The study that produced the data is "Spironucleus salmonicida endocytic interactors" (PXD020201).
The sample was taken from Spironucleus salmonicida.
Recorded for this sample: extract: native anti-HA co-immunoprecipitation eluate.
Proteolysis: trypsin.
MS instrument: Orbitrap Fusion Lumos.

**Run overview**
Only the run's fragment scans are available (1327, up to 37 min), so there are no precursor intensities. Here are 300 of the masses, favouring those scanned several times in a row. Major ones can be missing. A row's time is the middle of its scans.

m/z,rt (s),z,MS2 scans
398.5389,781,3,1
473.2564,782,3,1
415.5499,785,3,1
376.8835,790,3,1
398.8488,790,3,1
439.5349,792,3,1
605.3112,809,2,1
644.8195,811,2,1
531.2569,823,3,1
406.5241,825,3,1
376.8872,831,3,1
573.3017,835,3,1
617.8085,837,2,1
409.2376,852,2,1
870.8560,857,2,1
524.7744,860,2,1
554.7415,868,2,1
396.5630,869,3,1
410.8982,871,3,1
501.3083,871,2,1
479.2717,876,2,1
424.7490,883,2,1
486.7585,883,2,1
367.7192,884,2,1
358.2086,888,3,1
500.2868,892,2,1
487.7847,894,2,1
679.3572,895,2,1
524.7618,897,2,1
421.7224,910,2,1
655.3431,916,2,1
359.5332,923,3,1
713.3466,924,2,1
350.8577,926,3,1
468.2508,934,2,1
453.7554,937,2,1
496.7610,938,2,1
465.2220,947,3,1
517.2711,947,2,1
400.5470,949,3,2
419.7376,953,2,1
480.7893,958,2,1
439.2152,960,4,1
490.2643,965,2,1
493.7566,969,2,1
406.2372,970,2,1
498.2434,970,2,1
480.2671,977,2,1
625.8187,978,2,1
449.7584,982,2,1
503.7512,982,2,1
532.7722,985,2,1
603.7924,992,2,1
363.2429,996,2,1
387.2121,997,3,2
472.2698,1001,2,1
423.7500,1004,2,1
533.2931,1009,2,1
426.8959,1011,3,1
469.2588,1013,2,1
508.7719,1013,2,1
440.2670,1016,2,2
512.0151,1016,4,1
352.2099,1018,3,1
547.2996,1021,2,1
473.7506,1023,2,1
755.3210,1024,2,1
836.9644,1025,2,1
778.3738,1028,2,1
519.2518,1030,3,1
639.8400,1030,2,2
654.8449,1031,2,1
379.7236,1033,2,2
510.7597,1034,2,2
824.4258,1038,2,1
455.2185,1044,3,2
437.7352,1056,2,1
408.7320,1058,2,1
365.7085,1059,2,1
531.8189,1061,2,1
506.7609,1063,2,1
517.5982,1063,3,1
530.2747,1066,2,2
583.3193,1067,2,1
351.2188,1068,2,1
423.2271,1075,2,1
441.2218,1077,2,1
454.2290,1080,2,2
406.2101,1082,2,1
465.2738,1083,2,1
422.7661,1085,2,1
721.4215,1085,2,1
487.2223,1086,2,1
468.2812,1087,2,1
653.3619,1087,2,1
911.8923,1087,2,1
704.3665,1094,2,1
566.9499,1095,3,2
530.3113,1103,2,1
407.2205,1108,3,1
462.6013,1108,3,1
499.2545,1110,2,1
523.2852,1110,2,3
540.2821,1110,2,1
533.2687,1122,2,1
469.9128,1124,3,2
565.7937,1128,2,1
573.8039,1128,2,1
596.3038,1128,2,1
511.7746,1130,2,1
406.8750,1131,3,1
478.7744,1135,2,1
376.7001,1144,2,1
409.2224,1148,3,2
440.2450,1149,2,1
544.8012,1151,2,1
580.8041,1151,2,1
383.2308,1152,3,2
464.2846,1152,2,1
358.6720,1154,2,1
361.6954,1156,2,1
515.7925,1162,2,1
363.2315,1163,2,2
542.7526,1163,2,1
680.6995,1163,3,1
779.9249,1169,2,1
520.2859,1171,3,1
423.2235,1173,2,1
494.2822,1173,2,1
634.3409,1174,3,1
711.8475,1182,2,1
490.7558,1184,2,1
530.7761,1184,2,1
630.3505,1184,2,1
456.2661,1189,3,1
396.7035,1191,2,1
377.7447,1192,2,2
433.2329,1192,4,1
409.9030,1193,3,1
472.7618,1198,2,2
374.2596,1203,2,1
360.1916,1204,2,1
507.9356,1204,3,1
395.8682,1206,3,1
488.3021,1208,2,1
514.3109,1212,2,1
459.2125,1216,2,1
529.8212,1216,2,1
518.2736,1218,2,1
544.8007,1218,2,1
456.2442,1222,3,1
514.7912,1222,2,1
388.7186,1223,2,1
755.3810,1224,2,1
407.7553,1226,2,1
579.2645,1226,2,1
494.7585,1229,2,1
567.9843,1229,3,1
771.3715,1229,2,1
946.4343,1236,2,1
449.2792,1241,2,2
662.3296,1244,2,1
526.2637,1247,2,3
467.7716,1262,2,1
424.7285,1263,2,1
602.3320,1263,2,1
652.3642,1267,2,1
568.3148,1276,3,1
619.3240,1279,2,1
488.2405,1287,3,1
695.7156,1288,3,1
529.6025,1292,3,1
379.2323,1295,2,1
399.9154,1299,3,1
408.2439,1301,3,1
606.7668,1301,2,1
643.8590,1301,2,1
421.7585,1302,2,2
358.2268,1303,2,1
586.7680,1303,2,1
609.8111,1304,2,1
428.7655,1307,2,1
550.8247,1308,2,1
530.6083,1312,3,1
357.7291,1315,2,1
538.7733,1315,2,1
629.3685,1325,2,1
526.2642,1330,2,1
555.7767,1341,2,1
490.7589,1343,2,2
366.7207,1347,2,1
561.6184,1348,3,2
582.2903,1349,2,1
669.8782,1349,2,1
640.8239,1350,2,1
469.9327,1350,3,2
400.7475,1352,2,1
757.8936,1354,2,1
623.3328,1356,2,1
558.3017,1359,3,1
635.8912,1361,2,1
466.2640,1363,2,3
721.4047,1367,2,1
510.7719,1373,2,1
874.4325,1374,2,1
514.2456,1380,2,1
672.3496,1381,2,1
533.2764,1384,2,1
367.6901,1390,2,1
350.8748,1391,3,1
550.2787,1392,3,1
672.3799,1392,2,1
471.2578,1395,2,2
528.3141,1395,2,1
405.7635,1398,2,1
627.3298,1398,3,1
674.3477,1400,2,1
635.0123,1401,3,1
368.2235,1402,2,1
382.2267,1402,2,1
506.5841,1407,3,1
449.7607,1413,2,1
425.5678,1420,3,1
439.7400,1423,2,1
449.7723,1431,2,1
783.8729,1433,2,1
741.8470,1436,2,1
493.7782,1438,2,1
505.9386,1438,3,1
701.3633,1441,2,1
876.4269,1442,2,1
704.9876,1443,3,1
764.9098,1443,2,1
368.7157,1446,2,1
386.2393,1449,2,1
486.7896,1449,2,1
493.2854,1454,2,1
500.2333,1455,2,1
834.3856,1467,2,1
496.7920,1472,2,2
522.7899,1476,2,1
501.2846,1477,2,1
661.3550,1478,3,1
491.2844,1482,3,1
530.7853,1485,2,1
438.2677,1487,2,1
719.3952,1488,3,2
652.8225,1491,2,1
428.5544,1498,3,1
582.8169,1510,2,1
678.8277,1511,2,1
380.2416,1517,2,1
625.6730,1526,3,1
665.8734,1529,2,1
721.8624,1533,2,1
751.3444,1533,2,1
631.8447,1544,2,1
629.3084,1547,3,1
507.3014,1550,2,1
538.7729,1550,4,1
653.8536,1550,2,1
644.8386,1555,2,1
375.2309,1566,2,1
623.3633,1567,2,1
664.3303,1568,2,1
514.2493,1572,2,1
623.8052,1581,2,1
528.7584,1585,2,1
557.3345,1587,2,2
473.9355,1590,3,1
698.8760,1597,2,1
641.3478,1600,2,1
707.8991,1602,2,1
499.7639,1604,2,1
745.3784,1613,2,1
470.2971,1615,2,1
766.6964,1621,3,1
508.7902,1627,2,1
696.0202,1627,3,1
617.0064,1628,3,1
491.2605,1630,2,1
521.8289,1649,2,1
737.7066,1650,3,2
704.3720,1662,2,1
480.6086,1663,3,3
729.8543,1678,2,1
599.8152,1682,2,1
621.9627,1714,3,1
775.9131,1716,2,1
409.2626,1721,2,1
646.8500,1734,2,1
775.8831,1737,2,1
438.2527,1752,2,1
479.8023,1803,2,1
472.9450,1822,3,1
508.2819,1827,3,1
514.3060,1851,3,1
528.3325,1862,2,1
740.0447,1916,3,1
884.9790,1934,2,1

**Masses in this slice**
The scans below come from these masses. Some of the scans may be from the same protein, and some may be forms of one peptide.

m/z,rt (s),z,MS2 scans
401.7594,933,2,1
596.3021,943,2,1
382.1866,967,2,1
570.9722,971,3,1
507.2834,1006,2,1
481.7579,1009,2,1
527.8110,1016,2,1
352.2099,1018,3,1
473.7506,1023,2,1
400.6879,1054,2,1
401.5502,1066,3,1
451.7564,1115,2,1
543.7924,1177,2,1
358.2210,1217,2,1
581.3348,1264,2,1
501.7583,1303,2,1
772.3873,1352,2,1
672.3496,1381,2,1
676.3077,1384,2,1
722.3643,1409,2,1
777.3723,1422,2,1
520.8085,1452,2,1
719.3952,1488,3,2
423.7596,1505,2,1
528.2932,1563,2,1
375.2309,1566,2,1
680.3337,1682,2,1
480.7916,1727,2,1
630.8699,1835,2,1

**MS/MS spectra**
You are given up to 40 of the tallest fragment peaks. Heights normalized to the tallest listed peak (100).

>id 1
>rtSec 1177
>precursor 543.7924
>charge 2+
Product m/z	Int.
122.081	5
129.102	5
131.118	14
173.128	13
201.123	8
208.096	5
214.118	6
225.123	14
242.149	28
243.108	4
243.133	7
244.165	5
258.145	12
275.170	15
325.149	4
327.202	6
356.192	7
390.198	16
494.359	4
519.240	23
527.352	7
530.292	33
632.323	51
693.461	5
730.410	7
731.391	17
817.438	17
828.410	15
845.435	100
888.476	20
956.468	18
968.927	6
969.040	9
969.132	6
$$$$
Sequences that fit:
1. LQNVLEDQK: almost certain, 99%
Source protein: DNA-directed RNA polymerase RPB3 (SS50377_14437, V6LPE8)
Fragment matches:
mz,ion
845.435,y(7)
632.323,y(5)
242.149,b(2)
519.240,y(4)
956.468,y(8)-NH3
731.391,y(6)
390.198,y(3)
828.410,y(7)-NH3
275.170,y(2)
225.123,b(2)-NH3
258.145,y(2)-NH3
356.192,b(3)
243.133,internal-LE
214.118,internal-NV
327.202,internal-NVL
129.102,y(1)-H2O
243.108,internal-QN

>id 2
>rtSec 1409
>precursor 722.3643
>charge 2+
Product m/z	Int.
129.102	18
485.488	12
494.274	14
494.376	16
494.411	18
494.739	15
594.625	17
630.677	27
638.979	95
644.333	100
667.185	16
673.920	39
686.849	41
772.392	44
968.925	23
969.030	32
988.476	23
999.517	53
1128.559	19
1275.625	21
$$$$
Sequences that fit:
1. APFENIQPTGVDR: almost certain, 99%
Source protein: Kinase, CMGC CDK (SS50377_14777, V6LKQ5)
Fragment matches:
mz,ion
644.333,y(6)
999.517,y(9)
772.392,y(7)
686.849,y(12) 2+
1275.625,y(11)
1128.559,y(10)

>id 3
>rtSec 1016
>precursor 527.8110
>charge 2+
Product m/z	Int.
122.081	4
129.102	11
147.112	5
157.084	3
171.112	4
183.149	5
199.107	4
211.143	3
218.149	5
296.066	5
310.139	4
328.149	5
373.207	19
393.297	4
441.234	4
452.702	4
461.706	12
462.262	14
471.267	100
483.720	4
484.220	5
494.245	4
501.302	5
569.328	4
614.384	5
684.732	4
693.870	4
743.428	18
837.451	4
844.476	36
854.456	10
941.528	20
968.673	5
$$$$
Sequences that fit:
1. IPTEIKPEK: almost certain, 99%
Source protein: Uncharacterized protein (SS50377_17971, V6LFD5)
Fragment matches:
mz,ion
471.267,y(8) 2+
844.476,y(7)
941.528,y(8)
373.207,y(3)
743.428,y(6)
462.262,y(8)-H2O 2+
129.102,y(1)-H2O
147.112,y(1)
183.149,a(2)
501.302,y(4)
614.384,y(5)
328.149,internal-PTE
441.234,b(4)
569.328,internal-PTEIK
199.107,internal-PT
310.139,internal-PTE-H2O
171.112,internal-PT-CO
211.143,b(2)

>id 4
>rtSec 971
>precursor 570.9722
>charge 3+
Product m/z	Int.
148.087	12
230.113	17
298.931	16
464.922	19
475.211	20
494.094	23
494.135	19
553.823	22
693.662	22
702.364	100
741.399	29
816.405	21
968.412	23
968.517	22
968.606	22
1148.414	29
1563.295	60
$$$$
Sequences that fit:
1. TQTKVTVHNPVETEK: about even, 60%
Source protein: Uncharacterized protein (SS50377_19112, V6LAC4), if the peptide is right
Fragment matches:
mz,ion
702.364,y(6)
741.399,y(13) 2+
816.405,y(7)
230.113,b(2)

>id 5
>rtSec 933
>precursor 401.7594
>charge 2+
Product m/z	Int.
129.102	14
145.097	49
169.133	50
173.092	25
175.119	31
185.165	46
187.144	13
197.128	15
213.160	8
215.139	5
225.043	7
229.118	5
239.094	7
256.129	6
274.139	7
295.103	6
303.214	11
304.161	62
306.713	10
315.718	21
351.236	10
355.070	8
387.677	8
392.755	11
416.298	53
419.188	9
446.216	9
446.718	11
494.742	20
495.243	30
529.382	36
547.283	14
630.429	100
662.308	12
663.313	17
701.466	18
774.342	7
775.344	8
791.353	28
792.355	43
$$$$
Sequences that fit:
1. TATILKR: almost certain, 99%
Source protein: Uncharacterized protein (SS50377_10407, V6LZM5)
Fragment matches:
mz,ion
630.429,y(5)
416.298,y(3)
145.097,a(2)
529.382,y(4)
175.119,y(1)
173.092,b(2)
315.718,y(5) 2+
701.466,y(6)
197.128,internal-TI-H2O
187.144,internal-TI-CO
392.755,prec-H2O 2+
303.214,y(2)
351.236,y(6) 2+
306.713,y(5)-H2O 2+
274.139,b(3)
256.129,b(3)-H2O
215.139,internal-TI
Further peaks fit a co-eluting peptide: IVPVEDKDER/3 at m/z 400.55, with b(2) 213.160, y(2) 304.161, y(3) 419.188, y(4) 547.283, y(5) 662.308, y(6) 791.353

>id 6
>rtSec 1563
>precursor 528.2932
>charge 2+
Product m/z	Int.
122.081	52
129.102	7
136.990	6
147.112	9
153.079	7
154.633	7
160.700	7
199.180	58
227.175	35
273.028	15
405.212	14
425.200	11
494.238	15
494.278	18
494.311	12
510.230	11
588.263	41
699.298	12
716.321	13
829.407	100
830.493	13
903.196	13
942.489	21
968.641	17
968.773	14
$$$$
Sequences that fit:
1. LLLQYYDK: almost certain, 99%
Source protein: Uncharacterized protein (SS50377_15048, V6LW35)
Fragment matches:
mz,ion
829.407,y(6)
199.180,a(2)
588.263,y(4)
227.175,b(2)
942.489,y(7)
405.212,internal-LQY
716.321,y(5)
699.298,y(5)-NH3
425.200,y(3)
147.112,y(1)
129.102,y(1)-H2O

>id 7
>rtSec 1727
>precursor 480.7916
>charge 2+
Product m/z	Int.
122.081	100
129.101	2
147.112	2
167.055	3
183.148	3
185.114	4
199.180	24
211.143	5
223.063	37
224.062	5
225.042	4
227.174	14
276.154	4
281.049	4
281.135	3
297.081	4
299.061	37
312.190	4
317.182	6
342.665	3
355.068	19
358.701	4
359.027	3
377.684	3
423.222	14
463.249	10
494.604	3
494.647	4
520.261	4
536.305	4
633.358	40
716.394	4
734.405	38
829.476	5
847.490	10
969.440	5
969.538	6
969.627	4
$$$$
Sequences that fit:
1. ILTPLFEK: almost certain, 99%
Source protein: Uncharacterized protein (SS50377_10407, V6LZM5)
Fragment matches:
mz,ion
633.358,y(5)
734.405,y(6)
199.180,a(2)
227.174,b(2)
423.222,y(3)
847.490,y(7)
317.182,y(5) 2+
829.476,y(7)-H2O
276.154,y(2)
716.394,y(6)-H2O
312.190,internal-LTP
358.701,y(6)-H2O 2+
536.305,y(4)
147.112,y(1)
129.101,y(1)-H2O

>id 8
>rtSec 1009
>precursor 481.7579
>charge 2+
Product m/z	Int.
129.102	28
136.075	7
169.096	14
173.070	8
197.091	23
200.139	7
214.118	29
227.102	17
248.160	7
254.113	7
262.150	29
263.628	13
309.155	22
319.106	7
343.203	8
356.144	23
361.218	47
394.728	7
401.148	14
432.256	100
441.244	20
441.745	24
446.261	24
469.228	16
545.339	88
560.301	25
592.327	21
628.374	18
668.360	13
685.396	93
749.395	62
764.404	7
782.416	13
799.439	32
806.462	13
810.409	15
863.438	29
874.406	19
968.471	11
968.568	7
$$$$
Sequences that fit:
1. VNGM(+15.99)LAVSR: almost certain, 99%
Source protein: Protein phosphatase 2C (SS50377_16590, V6LG99)
Fragment matches:
mz,ion
432.256,y(4)
685.396,y(7)-CH4SO
545.339,y(5)
749.395,y(7)
361.218,y(3)
799.439,y(8)-CH4SO
214.118,b(2)
863.438,y(8)
262.150,y(2)
197.091,b(2)-NH3
628.374,y(6)-CH4SO
401.148,b(4)-NH3
254.113,b(3)-NH3
319.106,internal-NGM(+15.99)

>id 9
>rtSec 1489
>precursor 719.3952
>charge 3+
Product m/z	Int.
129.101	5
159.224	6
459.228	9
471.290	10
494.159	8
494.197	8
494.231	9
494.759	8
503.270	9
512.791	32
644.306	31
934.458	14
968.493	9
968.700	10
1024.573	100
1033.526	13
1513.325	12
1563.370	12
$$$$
Sequences that fit:
1. AVKDAAYTNVVPLQTNPNLK: about even, 60%
Source protein: Uncharacterized protein (SS50377_21155, V6LJP2), if the peptide is right
Fragment matches:
mz,ion
1024.573,y(9)
512.791,y(9) 2+
934.458,b(9)
1033.526,b(10)
471.290,y(4)
129.101,y(1)-H2O

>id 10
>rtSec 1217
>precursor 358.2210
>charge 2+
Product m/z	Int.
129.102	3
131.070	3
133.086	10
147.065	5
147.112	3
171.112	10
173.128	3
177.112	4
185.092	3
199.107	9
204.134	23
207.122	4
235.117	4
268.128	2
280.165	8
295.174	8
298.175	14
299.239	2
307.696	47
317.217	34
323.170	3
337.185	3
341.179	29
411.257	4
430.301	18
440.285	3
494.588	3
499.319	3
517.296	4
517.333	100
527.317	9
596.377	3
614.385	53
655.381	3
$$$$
Sequences that fit:
1. TPSILGK: almost certain, 99%
Source protein: Uncharacterized protein (SS50377_17971, V6LFD5)
Fragment matches:
mz,ion
517.333,y(5)
614.385,y(6)
307.696,y(6) 2+
317.217,y(3)
204.134,y(2)
430.301,y(4)
298.175,internal-PSI
171.112,a(2)
199.107,b(2)
280.165,internal-PSI-H2O
411.257,internal-PSIL
596.377,y(6)-H2O
129.102,y(1)-H2O
185.092,internal-PS
147.112,y(1)
499.319,y(5)-H2O
268.128,b(3)-H2O

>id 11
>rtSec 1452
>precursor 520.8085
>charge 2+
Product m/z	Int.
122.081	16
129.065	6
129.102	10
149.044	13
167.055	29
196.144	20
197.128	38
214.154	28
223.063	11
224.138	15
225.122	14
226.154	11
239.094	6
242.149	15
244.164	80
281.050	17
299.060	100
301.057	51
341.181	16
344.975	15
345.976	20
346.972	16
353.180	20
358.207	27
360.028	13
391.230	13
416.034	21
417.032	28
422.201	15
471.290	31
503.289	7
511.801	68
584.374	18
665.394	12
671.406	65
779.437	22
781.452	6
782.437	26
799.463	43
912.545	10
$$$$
Sequences that fit:
1. QLQSLLNPK: almost certain, 99%
Source protein: Uncharacterized protein (SS50377_17971, V6LFD5)
Fragment matches:
mz,ion
244.164,y(2)
511.801,prec-H2O 2+
671.406,y(6)
799.463,y(7)
471.290,y(4)
214.154,a(2)
358.207,y(3)
782.437,y(7)-NH3
779.437,b(7)-H2O
353.180,b(3)-NH3
584.374,y(5)
341.181,y(3)-NH3
224.138,b(2)-H2O
242.149,b(2)
225.122,b(2)-NH3
391.230,y(7)-H2O 2+
665.394,b(6)-H2O
226.154,y(2)-H2O
912.545,y(8)
129.102,y(1)-H2O
781.452,y(7)-H2O

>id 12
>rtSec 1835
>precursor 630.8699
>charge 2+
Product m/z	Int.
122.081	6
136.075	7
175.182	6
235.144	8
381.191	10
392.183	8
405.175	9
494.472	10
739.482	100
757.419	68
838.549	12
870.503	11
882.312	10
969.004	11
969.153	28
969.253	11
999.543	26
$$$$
Sequences that fit:
1. ASTYVPILQIR: about even, 60%
Source protein: Translation initiation factor SUI1 family protein (SS50377_13808, V6LPQ4), if the peptide is right
Fragment matches:
mz,ion
739.482,y(6)
838.549,y(7)
405.175,b(4)-H2O
136.075,imm. Y
Further peaks fit a co-eluting peptide: VYELPDLISGR/2 at m/z 631.34, with b(3) 392.183, y(7) 757.419, y(8) 870.503, y(9) 999.543

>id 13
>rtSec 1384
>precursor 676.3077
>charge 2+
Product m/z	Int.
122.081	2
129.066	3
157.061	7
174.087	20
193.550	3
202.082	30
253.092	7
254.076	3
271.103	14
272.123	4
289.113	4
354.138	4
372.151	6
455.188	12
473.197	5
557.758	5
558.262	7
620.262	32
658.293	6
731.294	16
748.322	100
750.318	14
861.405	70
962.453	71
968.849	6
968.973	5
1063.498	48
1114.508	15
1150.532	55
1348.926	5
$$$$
Sequences that fit: unknown

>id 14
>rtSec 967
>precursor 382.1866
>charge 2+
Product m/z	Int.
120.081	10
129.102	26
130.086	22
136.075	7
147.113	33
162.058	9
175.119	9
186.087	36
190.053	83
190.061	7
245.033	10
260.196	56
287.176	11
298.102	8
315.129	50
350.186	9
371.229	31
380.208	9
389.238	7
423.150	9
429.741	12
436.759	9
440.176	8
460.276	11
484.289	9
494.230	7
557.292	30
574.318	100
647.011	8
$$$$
Sequences that fit: no peptide assigned

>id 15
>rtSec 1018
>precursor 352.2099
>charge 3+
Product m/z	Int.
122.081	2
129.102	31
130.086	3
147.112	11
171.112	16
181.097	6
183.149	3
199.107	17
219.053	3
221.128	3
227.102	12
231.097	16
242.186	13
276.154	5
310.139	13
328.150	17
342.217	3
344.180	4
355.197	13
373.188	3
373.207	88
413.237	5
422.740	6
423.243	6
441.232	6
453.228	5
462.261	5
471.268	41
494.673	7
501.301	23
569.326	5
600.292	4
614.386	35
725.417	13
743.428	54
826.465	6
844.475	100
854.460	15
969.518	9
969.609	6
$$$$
Same neutral mass as scan 3, in a different charge state and at about the same time. The peaks in common include that scan's b(4), y(1), y(3), y(4), y(5), y(6), y(7) and y(8) 2+.
Sequences that fit:
1. IPTEIKPEK: almost certain, 99%
Source protein: Uncharacterized protein (SS50377_17971, V6LFD5)
Fragment matches:
mz,ion
844.475,y(7)
373.207,y(3)
743.428,y(6)
471.268,y(8) 2+
614.386,y(5)
129.102,y(1)-H2O
501.301,y(4)
328.150,internal-PTE
199.107,internal-PT
231.097,internal-TE
171.112,internal-PT-CO
725.417,y(6)-H2O
242.186,internal-IK
355.197,y(3)-H2O
310.139,internal-PTE-H2O
227.102,internal-PE
147.112,y(1)
423.243,y(7) 2+ iso1
441.232,b(4)
826.465,y(7)-H2O
422.740,y(7) 2+
181.097,internal-PT-H2O
462.261,y(8)-H2O 2+
276.154,y(2)
413.237,a(4)
569.326,internal-PTEIK
344.180,internal-TEI
183.149,a(2)
130.086,y(1)-NH3

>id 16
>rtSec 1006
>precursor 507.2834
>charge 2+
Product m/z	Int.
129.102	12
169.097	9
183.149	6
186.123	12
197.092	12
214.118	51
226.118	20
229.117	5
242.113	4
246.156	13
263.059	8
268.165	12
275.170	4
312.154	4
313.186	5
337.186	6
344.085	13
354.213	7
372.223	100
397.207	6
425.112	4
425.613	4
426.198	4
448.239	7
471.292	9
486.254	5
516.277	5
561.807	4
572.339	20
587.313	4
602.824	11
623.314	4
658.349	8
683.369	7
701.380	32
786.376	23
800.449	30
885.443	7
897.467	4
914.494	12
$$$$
Sequences that fit:
1. VNVETVPQK: almost certain, 99%
Source protein: Uncharacterized protein (SS50377_10407, V6LZM5)
Fragment matches:
mz,ion
372.223,y(3)
214.118,b(2)
701.380,y(6)
800.449,y(7)
226.118,internal-PQ
572.339,y(5)
129.102,y(1)-H2O
186.123,a(2)
197.092,b(2)-NH3
914.494,y(8)
471.292,y(4)
354.213,y(3)-H2O
683.369,y(6)-H2O
229.117,internal-VE
313.186,b(3)
897.467,y(8)-NH3
275.170,y(2)

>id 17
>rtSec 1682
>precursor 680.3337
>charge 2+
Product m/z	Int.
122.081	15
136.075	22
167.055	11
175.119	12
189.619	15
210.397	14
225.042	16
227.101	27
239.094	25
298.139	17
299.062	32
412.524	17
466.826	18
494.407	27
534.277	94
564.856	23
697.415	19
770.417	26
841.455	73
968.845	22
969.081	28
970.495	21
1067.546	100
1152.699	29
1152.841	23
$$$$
Sequences that fit:
1. YEPEAYTAFIR: almost certain, 99%
Source protein: Uncharacterized protein (SS50377_19112, V6LAC4)
Fragment matches:
mz,ion
1067.546,y(9)
534.277,y(9) 2+
841.455,y(7)
227.101,internal-EP
770.417,y(6)
136.075,imm. Y
970.495,y(8)
298.139,internal-PEA
175.119,y(1)

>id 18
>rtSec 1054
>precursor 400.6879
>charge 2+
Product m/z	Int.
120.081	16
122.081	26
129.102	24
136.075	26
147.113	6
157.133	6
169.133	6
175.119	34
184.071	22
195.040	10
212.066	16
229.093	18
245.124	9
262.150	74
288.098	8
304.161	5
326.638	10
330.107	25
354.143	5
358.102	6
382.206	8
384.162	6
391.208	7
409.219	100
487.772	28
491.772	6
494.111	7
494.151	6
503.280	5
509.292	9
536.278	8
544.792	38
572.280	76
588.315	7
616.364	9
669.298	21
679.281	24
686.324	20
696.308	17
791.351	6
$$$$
Sequences that fit: no peptide assigned

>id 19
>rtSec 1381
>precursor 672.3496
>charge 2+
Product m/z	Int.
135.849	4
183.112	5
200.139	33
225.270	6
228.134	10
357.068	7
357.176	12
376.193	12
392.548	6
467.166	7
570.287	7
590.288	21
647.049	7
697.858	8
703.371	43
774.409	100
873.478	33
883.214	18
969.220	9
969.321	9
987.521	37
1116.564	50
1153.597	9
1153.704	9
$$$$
Sequences that fit:
1. NLENVAIVDNSR: almost certain, 99%
Source protein: Mitochondrial import inner membrane translocase subunit TIM50 (SS50377_10577, V6LWW1)
Fragment matches:
mz,ion
774.409,y(7)
1116.564,y(10)
703.371,y(6)
987.521,y(9)
873.478,y(8)
200.139,a(2)
590.288,y(5)
357.176,b(3)
376.193,y(3)
228.134,b(2)
570.287,b(5)

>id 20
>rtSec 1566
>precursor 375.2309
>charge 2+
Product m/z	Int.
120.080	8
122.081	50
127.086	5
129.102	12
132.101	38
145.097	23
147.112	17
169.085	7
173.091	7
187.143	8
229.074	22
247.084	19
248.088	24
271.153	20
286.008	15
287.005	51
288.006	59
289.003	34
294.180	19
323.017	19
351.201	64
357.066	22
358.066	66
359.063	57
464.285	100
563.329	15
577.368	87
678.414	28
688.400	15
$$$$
Sequences that fit:
1. ATILGFK: almost certain, 99%
Source protein: Uncharacterized protein (SS50377_17971, V6LFD5)
Fragment matches:
mz,ion
464.285,y(4)
577.368,y(5)
351.201,y(3)
678.414,y(6)
145.097,a(2)
294.180,y(2)
147.112,y(1)
129.102,y(1)-H2O
120.080,imm. F
173.091,b(2)

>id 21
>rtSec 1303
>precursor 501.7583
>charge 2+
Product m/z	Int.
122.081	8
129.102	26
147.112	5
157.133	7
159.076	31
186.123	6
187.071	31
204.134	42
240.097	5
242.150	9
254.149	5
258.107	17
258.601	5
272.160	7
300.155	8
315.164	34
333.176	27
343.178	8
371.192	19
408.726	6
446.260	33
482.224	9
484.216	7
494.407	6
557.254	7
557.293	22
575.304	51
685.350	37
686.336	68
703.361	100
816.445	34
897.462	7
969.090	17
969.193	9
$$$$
Sequences that fit:
1. DAIQEIEGK: almost certain, 99%
Source protein: Uncharacterized protein (SS50377_19112, V6LAC4)
Fragment matches:
mz,ion
703.361,y(6)
686.336,y(6)-NH3
575.304,y(5)
204.134,y(2)
685.350,y(6)-H2O
315.164,y(3)-H2O
816.445,y(7)
446.260,y(4)
187.071,b(2)
159.076,a(2)
333.176,y(3)
129.102,y(1)-H2O
557.293,y(5)-H2O
371.192,internal-IQE
258.107,internal-QE
242.150,internal-IQ
300.155,b(3)
343.178,y(6)-H2O 2+
557.254,b(5)
272.160,a(3)
408.726,y(7) 2+
186.123,y(2)-H2O
147.112,y(1)
240.097,internal-QE-H2O

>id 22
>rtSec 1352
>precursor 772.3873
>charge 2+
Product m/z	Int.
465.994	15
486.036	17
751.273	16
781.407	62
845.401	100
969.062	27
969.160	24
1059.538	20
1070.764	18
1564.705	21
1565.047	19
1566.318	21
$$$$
Sequences that fit:
1. EVQQTLPEM(+15.99)DLPK: about even, 60%
Source protein: Uncharacterized protein (SS50377_11152, V6LXV2), if the peptide is right
Fragment matches:
mz,ion
845.401,y(7)
781.407,y(7)-CH4SO
1059.538,y(9)

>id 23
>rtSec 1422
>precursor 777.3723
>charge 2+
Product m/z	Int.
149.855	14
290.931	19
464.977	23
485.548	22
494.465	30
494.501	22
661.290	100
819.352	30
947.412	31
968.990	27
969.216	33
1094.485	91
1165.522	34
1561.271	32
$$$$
Sequences that fit:
1. IFQAFQNDTDAQR: highly likely, 90%
Source protein: Mitogen-activated protein kinase (SS50377_10923, V6LW21)
Fragment matches:
mz,ion
1094.485,y(9)
1165.522,y(10)
947.412,y(8)
819.352,y(7)

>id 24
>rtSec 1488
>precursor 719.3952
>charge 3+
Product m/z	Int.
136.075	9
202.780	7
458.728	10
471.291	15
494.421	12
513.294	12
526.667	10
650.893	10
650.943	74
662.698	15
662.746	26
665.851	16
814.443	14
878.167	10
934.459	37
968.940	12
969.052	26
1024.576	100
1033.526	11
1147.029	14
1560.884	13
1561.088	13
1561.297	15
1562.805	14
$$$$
Sequences that fit:
1. AVKDAAYTNVVPLQTNPNLK: highly likely, 90%
Source protein: Uncharacterized protein (SS50377_21155, V6LJP2)
Fragment matches:
mz,ion
1024.576,y(9)
934.459,b(9)
471.291,y(4)
814.443,y(7)
1033.526,b(10)
458.728,b(9)-H2O 2+
136.075,imm. Y

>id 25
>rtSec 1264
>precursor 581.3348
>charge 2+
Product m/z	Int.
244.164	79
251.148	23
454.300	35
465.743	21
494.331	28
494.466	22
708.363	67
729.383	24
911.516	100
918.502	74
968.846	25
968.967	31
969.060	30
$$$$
Sequences that fit:
1. HLNTIEPLPK: highly likely, 90%
Source protein: Uncharacterized protein (SS50377_10407, V6LZM5)
Fragment matches:
mz,ion
911.516,y(8)
244.164,y(2)
918.502,b(8)
708.363,b(6)
454.300,y(4)
251.148,b(2)

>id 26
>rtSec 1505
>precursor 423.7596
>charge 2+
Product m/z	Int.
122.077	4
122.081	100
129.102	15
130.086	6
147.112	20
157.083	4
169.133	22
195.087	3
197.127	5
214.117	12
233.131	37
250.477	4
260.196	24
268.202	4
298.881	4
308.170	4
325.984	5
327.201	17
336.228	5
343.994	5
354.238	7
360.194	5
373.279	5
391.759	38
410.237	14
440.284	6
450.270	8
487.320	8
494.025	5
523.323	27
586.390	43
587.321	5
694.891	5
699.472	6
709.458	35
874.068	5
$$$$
Sequences that fit:
1. M(+15.99)IVNILK: almost certain, 99%
Source protein: Uncharacterized protein (SS50377_17971, V6LFD5)
Fragment matches:
mz,ion
586.390,y(5)
391.759,prec-CH4SO 2+
233.131,a(2)
523.323,b(5)-CH4SO
260.196,y(2)
147.112,y(1)
327.201,internal-IVN
129.102,y(1)-H2O
410.237,b(4)-CH4SO
487.320,y(4)
699.472,y(6)
440.284,internal-IVNI
130.086,y(1)-NH3
373.279,y(3)
360.194,b(3)
587.321,b(5)
197.127,b(2)-CH4SO

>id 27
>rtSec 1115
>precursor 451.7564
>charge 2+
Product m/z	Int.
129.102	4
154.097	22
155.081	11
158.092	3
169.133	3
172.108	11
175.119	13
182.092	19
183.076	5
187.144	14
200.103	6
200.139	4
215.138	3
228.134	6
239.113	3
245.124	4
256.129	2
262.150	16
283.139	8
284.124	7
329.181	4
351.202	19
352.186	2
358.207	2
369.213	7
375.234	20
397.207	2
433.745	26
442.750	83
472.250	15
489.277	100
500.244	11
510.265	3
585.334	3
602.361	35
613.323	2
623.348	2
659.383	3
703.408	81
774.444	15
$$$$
Sequences that fit:
1. QATINLSR: almost certain, 99%
Source protein: Uncharacterized protein (SS50377_17971, V6LFD5)
Fragment matches:
mz,ion
489.277,y(4)
442.750,prec-H2O 2+
703.408,y(6)
602.361,y(5)
375.234,y(3)
182.092,b(2)-H2O
262.150,y(2)
472.250,y(4)-NH3
774.444,y(7)
187.144,internal-TI-CO
175.119,y(1)
172.108,a(2)
283.139,b(3)-H2O
284.124,b(3)-NH3
200.103,b(2)
228.134,internal-IN
183.076,b(2)-NH3
245.124,y(2)-NH3
329.181,internal-TIN
200.139,internal-IN-CO
510.265,b(5)-H2O
215.138,internal-TI
585.334,y(5)-NH3
158.092,y(1)-NH3
623.348,b(6)-H2O
358.207,y(3)-NH3
397.207,b(4)-NH3

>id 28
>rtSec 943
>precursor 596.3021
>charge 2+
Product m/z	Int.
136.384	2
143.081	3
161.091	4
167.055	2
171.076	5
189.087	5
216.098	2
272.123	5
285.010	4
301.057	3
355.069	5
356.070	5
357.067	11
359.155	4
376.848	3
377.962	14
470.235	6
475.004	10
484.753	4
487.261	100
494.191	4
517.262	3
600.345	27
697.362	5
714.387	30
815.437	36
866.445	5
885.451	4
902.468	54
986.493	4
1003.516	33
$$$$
Sequences that fit:
1. STTSTNLPTNR: almost certain, 99%
Source protein: Uncharacterized protein (SS50377_18630, V6LBK4)
Fragment matches:
mz,ion
487.261,y(4)
902.468,y(8)
815.437,y(7)
1003.516,y(9)
714.387,y(6)
600.345,y(5)
470.235,y(4)-NH3
171.076,b(2)-H2O
189.087,b(2)
272.123,b(3)-H2O
697.362,y(6)-NH3
161.091,a(2)
986.493,y(9)-NH3
359.155,b(4)-H2O
216.098,internal-TN

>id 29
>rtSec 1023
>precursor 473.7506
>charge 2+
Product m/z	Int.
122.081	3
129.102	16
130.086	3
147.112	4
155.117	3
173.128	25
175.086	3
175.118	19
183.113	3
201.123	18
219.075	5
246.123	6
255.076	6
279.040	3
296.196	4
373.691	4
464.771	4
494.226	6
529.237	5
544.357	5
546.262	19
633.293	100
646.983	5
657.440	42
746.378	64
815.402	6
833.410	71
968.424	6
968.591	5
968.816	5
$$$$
Sequences that fit:
1. LSLSNQER: almost certain, 99%
Source protein: Shwachman-Bodian-Diamond syndrome protein-like protein (SS50377_17020, V6LFR7)
Fragment matches:
mz,ion
633.293,y(5)
833.410,y(7)
746.378,y(6)
173.128,a(2)
546.262,y(4)
175.118,y(1)
201.123,b(2)
815.402,y(7)-H2O
529.237,y(4)-NH3
296.196,b(3)-H2O
373.691,y(6) 2+
183.113,b(2)-H2O

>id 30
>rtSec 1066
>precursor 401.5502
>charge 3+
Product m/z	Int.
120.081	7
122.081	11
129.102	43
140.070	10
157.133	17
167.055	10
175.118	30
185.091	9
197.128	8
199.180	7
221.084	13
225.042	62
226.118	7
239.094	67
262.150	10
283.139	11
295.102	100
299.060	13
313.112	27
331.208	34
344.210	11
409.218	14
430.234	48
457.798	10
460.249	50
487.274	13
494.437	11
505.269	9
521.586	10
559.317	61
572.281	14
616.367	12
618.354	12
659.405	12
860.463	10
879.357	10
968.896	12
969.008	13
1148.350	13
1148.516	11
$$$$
Sequences that fit:
1. ETLGDKVEGVR: almost certain, 99%
Source protein: Heat shock protein 90 (SS50377_11929, V6LTH4)
Fragment matches:
mz,ion
559.317,y(5)
460.249,y(4)
430.234,y(8) 2+
331.208,y(3)
175.118,y(1)
344.210,y(6) 2+

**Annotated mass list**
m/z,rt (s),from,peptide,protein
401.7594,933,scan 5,TATILKR,Uncharacterized protein (V6LZM5)
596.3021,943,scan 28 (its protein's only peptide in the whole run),STTSTNLPTNR,Uncharacterized protein (V6LBK4) (rests on one peptide)
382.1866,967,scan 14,unassigned,-
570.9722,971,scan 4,TQTKVTVHNPVETEK (uncertain),"Uncharacterized protein (V6LAC4), if the peptide is right"
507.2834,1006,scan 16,VNVETVPQK,Uncharacterized protein (V6LZM5)
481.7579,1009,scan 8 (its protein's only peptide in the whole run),VNGM(+15.99)LAVSR,Protein phosphatase 2C (V6LG99) (rests on one peptide)
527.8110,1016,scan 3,IPTEIKPEK,Uncharacterized protein (V6LFD5)
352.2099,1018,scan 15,IPTEIKPEK,Uncharacterized protein (V6LFD5)
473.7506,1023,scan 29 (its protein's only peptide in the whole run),LSLSNQER,Shwachman-Bodian-Diamond syndrome protein-like protein (V6LFR7) (rests on one peptide)
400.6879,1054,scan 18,unassigned,-
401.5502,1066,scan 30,ETLGDKVEGVR,Heat shock protein 90 (V6LTH4)
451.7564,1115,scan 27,QATINLSR,Uncharacterized protein (V6LFD5)
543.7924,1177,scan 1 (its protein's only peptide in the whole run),LQNVLEDQK,DNA-directed RNA polymerase RPB3 (V6LPE8) (rests on one peptide)
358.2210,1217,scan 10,TPSILGK,Uncharacterized protein (V6LFD5)
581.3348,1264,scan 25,HLNTIEPLPK,Uncharacterized protein (V6LZM5)
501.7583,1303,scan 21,DAIQEIEGK,Uncharacterized protein (V6LAC4)
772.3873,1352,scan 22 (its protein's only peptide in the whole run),EVQQTLPEM(+15.99)DLPK (uncertain),"Uncharacterized protein (V6LXV2), if the peptide is right (rests on one peptide)"
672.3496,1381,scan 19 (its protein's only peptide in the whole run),NLENVAIVDNSR,Mitochondrial import inner membrane translocase subunit TIM50 (V6LWW1) (rests on one peptide)
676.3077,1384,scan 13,unassigned,-
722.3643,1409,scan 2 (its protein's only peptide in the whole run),APFENIQPTGVDR,"Kinase, CMGC CDK (V6LKQ5) (rests on one peptide)"
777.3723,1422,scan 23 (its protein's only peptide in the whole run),IFQAFQNDTDAQR,Mitogen-activated protein kinase (V6LW21) (rests on one peptide)
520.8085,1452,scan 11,QLQSLLNPK,Uncharacterized protein (V6LFD5)
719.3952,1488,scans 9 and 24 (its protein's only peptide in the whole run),AVKDAAYTNVVPLQTNPNLK,Uncharacterized protein (V6LJP2) (rests on one peptide)
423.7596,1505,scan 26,M(+15.99)IVNILK,Uncharacterized protein (V6LFD5)
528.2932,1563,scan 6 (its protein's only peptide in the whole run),LLLQYYDK,Uncharacterized protein (V6LW35) (rests on one peptide)
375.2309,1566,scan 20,ATILGFK,Uncharacterized protein (V6LFD5)
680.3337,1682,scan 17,YEPEAYTAFIR,Uncharacterized protein (V6LAC4)
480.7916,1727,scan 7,ILTPLFEK,Uncharacterized protein (V6LZM5)
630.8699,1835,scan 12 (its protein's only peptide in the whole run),ASTYVPILQIR (uncertain),"Translation initiation factor SUI1 family protein (V6LPQ4), if the peptide is right (rests on one peptide)"

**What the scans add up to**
- Scans 3, 10, 11, 15, 20, 26 and 27: 6 peptides of Uncharacterized protein (SS50377_17971, V6LFD5). These scans cover residues 16-39, 161-176 and 223-229 of its 289 residues.
- Scans 5, 7, 16 and 25: 4 peptides of Uncharacterized protein (SS50377_10407, V6LZM5). These scans cover residues 43-51, 203-210 and 230-246 of its 288 residues.
- Scans 17 and 21: 2 peptides of Uncharacterized protein (SS50377_19112, V6LAC4). These scans cover residues 117-127 and 206-214 of its 248 residues. Scan 4 may belong here too.